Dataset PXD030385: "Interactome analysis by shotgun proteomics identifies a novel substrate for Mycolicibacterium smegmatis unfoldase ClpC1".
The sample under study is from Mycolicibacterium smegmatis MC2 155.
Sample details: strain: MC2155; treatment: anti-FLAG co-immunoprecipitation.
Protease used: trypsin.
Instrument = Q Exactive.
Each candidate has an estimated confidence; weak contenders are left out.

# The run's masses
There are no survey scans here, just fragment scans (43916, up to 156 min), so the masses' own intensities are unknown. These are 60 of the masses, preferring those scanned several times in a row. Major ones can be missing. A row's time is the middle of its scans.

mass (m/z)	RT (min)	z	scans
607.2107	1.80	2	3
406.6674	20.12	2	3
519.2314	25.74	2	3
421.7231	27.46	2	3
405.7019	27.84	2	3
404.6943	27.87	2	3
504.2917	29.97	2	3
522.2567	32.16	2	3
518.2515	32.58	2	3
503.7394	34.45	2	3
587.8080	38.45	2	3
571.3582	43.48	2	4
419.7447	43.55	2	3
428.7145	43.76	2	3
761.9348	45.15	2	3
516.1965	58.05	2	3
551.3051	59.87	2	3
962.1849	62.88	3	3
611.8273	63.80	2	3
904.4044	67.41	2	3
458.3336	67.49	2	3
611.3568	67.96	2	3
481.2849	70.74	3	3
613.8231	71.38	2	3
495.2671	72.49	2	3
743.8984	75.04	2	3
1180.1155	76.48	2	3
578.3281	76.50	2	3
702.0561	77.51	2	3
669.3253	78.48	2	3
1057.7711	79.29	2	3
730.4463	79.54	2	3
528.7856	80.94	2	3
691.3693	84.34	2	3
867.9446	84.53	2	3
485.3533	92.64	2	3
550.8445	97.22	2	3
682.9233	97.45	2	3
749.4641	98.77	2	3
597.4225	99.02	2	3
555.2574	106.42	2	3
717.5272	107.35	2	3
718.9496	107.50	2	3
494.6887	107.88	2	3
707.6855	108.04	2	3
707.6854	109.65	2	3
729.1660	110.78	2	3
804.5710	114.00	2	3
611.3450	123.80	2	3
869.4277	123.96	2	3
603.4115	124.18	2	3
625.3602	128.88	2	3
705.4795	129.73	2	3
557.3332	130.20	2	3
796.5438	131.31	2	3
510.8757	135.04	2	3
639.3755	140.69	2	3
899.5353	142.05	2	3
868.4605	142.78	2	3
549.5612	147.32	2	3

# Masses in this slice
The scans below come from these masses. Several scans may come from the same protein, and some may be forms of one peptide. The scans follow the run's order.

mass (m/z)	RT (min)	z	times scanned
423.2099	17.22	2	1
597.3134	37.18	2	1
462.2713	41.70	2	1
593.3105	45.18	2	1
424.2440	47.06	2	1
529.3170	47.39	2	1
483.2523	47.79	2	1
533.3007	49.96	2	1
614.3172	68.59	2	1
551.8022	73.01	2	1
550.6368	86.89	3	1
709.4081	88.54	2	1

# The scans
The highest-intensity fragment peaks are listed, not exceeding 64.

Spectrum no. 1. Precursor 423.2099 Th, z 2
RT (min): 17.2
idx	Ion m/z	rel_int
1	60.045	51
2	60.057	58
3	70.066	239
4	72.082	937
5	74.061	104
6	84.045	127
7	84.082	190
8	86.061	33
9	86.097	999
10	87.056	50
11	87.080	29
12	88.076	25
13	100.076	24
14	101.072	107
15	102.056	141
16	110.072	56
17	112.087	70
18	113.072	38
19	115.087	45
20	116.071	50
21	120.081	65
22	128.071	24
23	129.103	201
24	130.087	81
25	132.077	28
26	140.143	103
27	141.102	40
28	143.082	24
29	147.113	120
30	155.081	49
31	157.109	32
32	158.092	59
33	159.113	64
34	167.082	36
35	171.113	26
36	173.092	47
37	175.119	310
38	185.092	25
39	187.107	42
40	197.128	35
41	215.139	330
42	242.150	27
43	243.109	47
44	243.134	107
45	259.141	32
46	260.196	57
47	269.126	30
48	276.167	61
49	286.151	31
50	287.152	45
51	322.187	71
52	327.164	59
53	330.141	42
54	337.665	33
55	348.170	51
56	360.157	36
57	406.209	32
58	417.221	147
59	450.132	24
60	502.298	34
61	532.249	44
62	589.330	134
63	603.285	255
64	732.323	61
Annotation: 175.119 = y1; 417.221 = y3; 532.249 = y4; 603.285 = y5; 732.323 = y6; 243.134 = b2; 157.109 = y1-18; 158.092 = y1-17; 286.151 = y2-17; 215.139 = a2; 84.045 = E-18 immonium; 86.097 = L/I immonium; 87.056 = N immonium; 101.072 = Q immonium; 102.056 = E immonium; 112.087 = R-17 immonium
Best hit: LEADNQR [near certain]

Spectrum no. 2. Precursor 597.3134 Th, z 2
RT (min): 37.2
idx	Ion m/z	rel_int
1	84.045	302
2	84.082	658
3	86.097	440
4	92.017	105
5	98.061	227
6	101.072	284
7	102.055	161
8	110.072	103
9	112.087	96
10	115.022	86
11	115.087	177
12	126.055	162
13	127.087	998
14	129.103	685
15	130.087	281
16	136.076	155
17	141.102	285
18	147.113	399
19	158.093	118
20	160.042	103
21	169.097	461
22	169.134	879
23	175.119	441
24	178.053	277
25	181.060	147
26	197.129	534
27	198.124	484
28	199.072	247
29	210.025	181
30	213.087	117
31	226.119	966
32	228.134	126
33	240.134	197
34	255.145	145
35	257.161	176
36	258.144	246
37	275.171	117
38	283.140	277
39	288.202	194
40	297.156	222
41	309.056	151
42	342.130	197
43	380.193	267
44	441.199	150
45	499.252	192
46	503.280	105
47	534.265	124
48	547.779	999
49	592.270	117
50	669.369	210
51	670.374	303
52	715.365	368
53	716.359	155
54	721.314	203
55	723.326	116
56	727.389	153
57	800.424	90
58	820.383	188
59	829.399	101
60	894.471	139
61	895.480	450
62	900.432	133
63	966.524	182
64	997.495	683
Annotation: 147.113 = y1; 275.171 = y2; 503.280 = y4; 715.365 = y6; 829.399 = y7; 900.432 = y8; 997.495 = y9; 499.252 = y9^2+; 547.779 = y10^2+; 197.129 = b2; 820.383 = b8; 129.103 = y1-18; 130.087 = y1-17; 257.161 = y2-18; 258.144 = y2-17; 169.134 = a2; 283.140 = int PAN; 342.130 = int PDE; 380.193 = int PPAN; 441.199 = int PDEV; 592.270 = int PPANPD; 84.045 = E-18 immonium; 84.082 = K-17 immonium; 101.072 = Q immonium; 102.055 = E immonium
Best hit: VPPANPDEVQK [near certain]

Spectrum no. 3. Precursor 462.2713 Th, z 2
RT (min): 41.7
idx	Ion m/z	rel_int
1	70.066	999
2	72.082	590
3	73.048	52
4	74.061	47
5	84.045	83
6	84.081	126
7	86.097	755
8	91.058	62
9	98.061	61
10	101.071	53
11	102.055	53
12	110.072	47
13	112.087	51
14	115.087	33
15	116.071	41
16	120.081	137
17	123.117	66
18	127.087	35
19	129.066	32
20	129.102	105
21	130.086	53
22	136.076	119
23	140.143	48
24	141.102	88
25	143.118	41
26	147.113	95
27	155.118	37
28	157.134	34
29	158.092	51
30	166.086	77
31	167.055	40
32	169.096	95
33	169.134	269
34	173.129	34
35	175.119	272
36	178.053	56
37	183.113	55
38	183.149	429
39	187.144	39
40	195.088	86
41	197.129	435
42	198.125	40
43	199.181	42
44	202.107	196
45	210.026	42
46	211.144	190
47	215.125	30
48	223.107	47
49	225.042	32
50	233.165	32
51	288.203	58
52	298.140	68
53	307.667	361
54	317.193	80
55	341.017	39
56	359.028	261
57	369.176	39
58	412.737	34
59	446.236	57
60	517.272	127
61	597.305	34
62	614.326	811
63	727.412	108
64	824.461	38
Annotation: 175.119 = y1; 317.193 = y3; 446.236 = y4; 517.272 = y5; 614.326 = y6; 307.667 = y6^2+; 727.412 = y7; 824.461 = y8; 412.737 = y8^2+; 197.129 = b2; 158.092 = y1-17; 597.305 = y6-17; 169.134 = a2; 141.102 = int PA-28; 169.096 = int PA; 183.149 = int PL-28; 211.144 = int PL; 298.140 = int PAE; 369.176 = int PAEA; 70.066 = P immonium; 72.082 = V immonium; 84.045 = E-18 immonium; 86.097 = L/I immonium; 102.055 = E immonium; 112.087 = R-17 immonium
Best hit: VPLPAEAAR [near certain]

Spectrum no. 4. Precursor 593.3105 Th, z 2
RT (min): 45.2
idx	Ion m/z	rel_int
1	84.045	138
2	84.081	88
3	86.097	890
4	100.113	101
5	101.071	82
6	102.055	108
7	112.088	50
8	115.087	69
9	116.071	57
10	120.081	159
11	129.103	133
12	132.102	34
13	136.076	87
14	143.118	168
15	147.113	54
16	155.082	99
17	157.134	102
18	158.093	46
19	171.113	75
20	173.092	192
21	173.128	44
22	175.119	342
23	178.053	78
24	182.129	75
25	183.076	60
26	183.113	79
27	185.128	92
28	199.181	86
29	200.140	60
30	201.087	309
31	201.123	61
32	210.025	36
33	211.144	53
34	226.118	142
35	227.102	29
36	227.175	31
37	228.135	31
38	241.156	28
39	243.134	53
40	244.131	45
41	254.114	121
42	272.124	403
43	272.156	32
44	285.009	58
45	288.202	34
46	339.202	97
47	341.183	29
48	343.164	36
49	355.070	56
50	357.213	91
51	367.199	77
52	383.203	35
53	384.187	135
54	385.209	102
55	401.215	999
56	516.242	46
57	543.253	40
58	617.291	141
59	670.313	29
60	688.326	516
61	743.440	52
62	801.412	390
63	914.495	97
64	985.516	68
Annotation: 175.119 = y1; 401.215 = y3; 516.242 = y4; 617.291 = y5; 688.326 = y6; 801.412 = y7; 914.495 = y8; 201.087 = b2; 272.124 = b3; 385.209 = b4; 158.093 = y1-17; 383.203 = y3-18; 384.187 = y3-17; 670.313 = y6-18; 183.076 = b2-18; 254.114 = b3-18; 367.199 = b4-18; 102.055 = a1; 173.092 = a2; 244.131 = a3; 357.213 = a4; 157.134 = int AL-28; 185.128 = int AL; 199.181 = int LI-28; 227.102 = int PE; 227.175 = int LI; 84.045 = E-18 immonium; 86.097 = L/I immonium; 112.088 = R-17 immonium
Best hit: EAALIATDPER [near certain]

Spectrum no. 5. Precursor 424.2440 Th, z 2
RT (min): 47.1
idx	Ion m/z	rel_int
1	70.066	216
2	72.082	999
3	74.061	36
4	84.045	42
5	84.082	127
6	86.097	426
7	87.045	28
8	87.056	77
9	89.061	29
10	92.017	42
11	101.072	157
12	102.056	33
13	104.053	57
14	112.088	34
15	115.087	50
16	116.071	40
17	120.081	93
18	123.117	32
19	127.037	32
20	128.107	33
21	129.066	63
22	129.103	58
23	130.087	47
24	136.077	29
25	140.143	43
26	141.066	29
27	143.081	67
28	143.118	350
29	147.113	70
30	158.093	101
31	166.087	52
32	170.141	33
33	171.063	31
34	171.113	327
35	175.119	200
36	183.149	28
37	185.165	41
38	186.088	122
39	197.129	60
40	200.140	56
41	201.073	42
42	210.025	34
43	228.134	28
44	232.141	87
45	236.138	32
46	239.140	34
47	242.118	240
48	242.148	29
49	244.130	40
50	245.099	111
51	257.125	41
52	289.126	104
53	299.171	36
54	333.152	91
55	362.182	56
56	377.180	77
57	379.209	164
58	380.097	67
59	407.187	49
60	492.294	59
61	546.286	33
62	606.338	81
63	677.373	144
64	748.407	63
Annotation: 175.119 = y1; 232.141 = y2; 379.209 = y3; 492.294 = y4; 606.338 = y5; 677.373 = y6; 748.407 = y7; 171.113 = b2; 242.148 = b3; 158.093 = y1-17; 362.182 = y3-17; 143.118 = a2; 115.087 = int AA-28; 143.081 = int AA; 186.088 = int AN; 200.140 = int NI-28; 228.134 = int NI; 257.125 = int AAN; 299.171 = int ANI; 72.082 = V immonium; 86.097 = L/I immonium; 87.056 = N immonium; 112.088 = R-17 immonium; 120.081 = F immonium
Best hit: VAANIFGR [near certain]

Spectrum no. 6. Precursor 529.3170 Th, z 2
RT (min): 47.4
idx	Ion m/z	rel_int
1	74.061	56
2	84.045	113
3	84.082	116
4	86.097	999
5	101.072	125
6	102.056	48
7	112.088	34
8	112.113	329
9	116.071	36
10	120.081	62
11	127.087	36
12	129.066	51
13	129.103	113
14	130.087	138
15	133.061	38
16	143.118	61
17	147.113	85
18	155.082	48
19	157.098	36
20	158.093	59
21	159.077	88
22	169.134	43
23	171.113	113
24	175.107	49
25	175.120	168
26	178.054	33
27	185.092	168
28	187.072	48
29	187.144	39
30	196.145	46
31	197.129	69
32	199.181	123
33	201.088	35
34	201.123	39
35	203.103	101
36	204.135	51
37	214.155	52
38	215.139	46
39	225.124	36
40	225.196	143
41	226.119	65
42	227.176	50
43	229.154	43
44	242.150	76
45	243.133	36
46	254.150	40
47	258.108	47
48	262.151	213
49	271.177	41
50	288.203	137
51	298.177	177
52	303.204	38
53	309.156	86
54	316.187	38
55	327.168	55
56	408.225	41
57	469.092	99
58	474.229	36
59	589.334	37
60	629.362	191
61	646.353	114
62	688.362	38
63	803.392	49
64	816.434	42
Annotation: 147.113 = y1; 204.135 = y2; 303.204 = y3; 629.362 = y7; 203.103 = b2; 316.187 = b3; 129.103 = y1-18; 130.087 = y1-17; 185.092 = b2-18; 298.177 = b3-18; 74.061 = a1; 175.107 = a2; 226.119 = int PGA; 327.168 = int PGAT; 84.082 = K-17 immonium; 86.097 = L/I immonium
Best hit: TTLLPGATVGK [near certain]

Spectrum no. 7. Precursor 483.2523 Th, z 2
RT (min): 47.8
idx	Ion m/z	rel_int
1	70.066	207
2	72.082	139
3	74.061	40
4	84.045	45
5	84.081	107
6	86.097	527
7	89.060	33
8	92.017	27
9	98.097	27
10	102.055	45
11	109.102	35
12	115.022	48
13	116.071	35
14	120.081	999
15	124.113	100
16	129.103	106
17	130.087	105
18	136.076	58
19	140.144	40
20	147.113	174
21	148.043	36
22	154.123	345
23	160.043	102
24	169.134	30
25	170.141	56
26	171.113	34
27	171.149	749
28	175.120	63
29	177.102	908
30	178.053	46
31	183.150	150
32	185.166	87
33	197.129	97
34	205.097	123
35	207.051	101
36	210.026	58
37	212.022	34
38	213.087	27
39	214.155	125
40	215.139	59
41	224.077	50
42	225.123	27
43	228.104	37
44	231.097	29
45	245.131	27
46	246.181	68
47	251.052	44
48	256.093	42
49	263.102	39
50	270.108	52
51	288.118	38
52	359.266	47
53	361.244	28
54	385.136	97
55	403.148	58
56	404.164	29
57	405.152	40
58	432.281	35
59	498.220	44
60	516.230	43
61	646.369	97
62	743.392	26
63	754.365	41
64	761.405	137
Annotation: 147.113 = y1; 246.181 = y2; 359.266 = y3; 761.405 = y7; 205.097 = b2; 129.103 = y1-18; 130.087 = y1-17; 743.392 = y7-18; 177.102 = a2; 213.087 = int TE-18; 231.097 = int TE; 263.102 = int FD; 270.108 = int GTE-18; 288.118 = int GTE; 403.148 = int DGTE; 72.082 = V immonium; 74.061 = T immonium; 84.045 = E-18 immonium; 84.081 = K-17 immonium; 86.097 = L/I immonium; 102.055 = E immonium; 120.081 = F immonium
Best hit: GFDGTELVK [near certain]

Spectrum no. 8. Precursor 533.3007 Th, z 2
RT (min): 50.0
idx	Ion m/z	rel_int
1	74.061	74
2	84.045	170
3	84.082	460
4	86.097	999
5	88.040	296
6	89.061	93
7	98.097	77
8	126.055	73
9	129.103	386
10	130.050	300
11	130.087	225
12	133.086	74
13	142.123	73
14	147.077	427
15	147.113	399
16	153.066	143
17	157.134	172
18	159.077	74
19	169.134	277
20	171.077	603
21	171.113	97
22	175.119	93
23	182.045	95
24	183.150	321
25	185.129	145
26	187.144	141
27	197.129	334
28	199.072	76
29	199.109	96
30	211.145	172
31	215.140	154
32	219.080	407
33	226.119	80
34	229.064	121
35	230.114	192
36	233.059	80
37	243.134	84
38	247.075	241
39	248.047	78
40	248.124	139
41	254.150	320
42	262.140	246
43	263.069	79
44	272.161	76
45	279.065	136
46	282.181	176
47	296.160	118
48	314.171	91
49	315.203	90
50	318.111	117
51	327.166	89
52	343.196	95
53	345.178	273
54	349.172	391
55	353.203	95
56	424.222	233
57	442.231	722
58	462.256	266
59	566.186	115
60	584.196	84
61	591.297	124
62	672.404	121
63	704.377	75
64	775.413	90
Annotation: 147.077 = y1; 248.124 = y2; 345.178 = y3; 442.231 = y4; 215.140 = b2; 272.161 = b3; 343.196 = b4; 130.050 = y1-17; 230.114 = y2-18; 327.166 = y3-18; 424.222 = y4-18; 197.129 = b2-18; 254.150 = b3-18; 187.144 = a2; 315.203 = a4; 226.119 = int GAP; 282.181 = int API; 296.160 = int PPT; 74.061 = T immonium; 84.045 = Q-17 immonium; 86.097 = L/I immonium
Best hit: LTGAPIAPPTQ [near certain]

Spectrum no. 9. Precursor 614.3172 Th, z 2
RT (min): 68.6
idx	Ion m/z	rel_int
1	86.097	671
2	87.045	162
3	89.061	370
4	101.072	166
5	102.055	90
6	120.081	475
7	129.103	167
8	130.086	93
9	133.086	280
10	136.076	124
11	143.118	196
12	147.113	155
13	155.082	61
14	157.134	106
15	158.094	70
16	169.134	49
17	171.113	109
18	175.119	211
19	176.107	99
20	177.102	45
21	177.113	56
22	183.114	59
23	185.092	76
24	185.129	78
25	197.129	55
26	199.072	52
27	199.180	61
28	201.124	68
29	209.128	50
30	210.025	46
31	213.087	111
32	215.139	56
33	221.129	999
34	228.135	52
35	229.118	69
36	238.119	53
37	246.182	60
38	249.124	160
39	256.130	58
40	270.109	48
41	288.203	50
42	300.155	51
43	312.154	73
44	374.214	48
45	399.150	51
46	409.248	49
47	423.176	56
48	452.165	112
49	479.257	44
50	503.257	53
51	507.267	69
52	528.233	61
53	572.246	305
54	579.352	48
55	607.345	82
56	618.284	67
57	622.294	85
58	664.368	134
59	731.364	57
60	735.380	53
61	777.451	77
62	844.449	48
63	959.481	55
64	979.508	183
Annotation: 147.113 = y1; 246.182 = y2; 409.248 = y3; 607.345 = y5; 664.368 = y6; 777.451 = y7; 979.508 = y9; 249.124 = b2; 129.103 = y1-18; 130.086 = y1-17; 221.129 = a2; 143.118 = int LG-28; 155.082 = int GP; 171.113 = int LG; 201.124 = int DL-28; 229.118 = int DL; 238.119 = int GPT-18; 256.130 = int GPT; 86.097 = L/I immonium; 120.081 = F immonium; 136.076 = Y immonium
Best hit: TFSDLGPTYVK [near certain]

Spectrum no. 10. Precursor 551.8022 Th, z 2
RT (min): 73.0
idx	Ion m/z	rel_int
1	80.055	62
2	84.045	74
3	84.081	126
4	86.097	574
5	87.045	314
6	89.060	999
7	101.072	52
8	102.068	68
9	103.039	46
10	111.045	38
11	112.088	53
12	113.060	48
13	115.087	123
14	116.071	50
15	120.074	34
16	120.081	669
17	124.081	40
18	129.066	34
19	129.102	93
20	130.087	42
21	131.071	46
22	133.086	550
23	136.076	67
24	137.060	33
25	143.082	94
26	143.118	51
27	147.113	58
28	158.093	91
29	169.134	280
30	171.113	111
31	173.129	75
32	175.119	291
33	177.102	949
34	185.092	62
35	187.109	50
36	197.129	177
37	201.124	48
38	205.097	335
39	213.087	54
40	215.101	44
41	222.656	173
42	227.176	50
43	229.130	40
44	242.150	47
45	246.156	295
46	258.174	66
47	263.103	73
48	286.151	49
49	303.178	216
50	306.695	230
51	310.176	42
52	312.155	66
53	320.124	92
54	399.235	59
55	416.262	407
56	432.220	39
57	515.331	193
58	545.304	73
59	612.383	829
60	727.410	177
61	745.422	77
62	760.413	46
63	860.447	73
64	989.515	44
Annotation: 175.119 = y1; 760.413 = y6; 989.515 = y9; 171.113 = b2; 242.150 = b3; 158.093 = y1-17; 143.118 = a2; 84.045 = Q-17 immonium; 86.097 = L/I immonium; 101.072 = Q immonium; 112.088 = R-17 immonium
Best hit: IGATGWQITR [likely]

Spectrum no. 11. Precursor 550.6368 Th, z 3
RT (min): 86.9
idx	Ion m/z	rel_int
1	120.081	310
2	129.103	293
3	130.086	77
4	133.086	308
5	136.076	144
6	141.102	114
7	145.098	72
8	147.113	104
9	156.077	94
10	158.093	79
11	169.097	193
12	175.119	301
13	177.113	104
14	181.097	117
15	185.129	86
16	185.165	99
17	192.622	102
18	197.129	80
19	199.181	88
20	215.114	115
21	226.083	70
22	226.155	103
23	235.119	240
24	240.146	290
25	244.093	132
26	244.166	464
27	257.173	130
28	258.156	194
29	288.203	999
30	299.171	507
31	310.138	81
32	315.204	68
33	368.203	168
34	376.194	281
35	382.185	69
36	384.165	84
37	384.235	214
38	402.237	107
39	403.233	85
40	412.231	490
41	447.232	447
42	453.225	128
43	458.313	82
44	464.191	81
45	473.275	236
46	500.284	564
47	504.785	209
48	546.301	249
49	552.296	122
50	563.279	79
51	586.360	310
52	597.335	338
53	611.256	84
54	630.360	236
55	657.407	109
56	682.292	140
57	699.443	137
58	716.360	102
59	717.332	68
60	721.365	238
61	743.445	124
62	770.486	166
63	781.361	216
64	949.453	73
Annotation: 147.113 = y1; 244.166 = y2; 315.204 = y3; 402.237 = y4; 473.275 = y5; 586.360 = y6; 699.443 = y7; 770.486 = y8; 464.191 = b4; 611.256 = b5; 682.292 = b6; 781.361 = b7; 949.453 = b9; 129.103 = y1-18; 130.086 = y1-17; 226.155 = y2-18; 382.185 = b7-18^2+; 453.225 = int PHFA; 552.296 = int PHFAV; 120.081 = F immonium
Best hit: NDPHFAVPAIIASAPK picked at isotope +2 [near certain]

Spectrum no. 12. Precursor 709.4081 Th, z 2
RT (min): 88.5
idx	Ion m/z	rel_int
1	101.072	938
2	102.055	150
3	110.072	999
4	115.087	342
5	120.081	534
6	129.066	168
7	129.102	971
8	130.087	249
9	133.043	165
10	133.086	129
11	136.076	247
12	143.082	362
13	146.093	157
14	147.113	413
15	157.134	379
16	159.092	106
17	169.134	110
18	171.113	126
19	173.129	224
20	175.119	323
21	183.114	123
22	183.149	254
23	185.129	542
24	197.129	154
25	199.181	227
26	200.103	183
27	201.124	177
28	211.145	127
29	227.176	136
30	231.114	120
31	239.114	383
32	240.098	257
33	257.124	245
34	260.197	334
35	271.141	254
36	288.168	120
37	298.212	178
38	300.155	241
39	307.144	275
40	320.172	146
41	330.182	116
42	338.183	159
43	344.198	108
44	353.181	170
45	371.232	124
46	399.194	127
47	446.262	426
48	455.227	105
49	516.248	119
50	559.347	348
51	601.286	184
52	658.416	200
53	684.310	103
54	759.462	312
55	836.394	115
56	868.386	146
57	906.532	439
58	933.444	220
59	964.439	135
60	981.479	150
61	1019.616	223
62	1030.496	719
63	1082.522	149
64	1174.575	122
Annotation: 147.113 = y1; 260.197 = y2; 446.262 = y4; 559.347 = y5; 658.416 = y6; 759.462 = y7; 906.532 = y8; 1019.616 = y9; 143.082 = b2; 271.141 = b3; 129.102 = y1-18; 130.087 = y1-17; 371.232 = y3-18; 115.087 = a2; 300.155 = int LGE; 101.072 = Q immonium; 102.055 = E immonium; 120.081 = F immonium
Best hit: AAQQLFTVLGELK [near certain]

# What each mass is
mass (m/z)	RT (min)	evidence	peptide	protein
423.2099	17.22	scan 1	LEADNQR	ABC transporter ATP-binding protein (I7FHY8)
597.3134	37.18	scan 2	VPPANPDEVQK	Bbc-1 (I7FFZ0)
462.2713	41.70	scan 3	VPLPAEAAR	Bbc-1 (I7FFZ0)
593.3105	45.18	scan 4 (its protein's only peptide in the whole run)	EAALIATDPER	Formamidase (I7FH52) (rests on one peptide)
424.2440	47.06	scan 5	VAANIFGR	Bbc-1 (I7FFZ0)
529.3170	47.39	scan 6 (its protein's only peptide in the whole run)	TTLLPGATVGK	Non-ribosomal peptide synthase (I7GFG5) (rests on one peptide)
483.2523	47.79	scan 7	GFDGTELVK	Bbc-1 (I7FFZ0)
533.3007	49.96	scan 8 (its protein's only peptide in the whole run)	LTGAPIAPPTQ	Integral membrane protein (I7GF28) (rests on one peptide)
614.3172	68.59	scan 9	TFSDLGPTYVK	Bbc-1 (I7FFZ0)
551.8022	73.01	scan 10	IGATGWQITR (uncertain)	Bbc-1 (I7FFZ0), if the peptide is right
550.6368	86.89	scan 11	NDPHFAVPAIIASAPK picked at isotope +2	ABC transporter ATP-binding protein (I7FHY8)
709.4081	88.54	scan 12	AAQQLFTVLGELK	ABC transporter ATP-binding protein (I7FHY8)

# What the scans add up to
- Scans 1, 11 and 12: 3 peptides of ABC transporter ATP-binding protein (MSMEI_1911, I7FHY8). These scans cover residues 55-67, 209-215 and 223-238 of its 444 residues.
- Scans 2, 3, 5, 7 and 9: 5 peptides of Bbc-1 (MSMEI_1315, I7FFZ0). These scans cover residues 19-27, 42-49, 63-73, 100-110 and 264-272 of its 473 residues. Scan 10 may belong here too.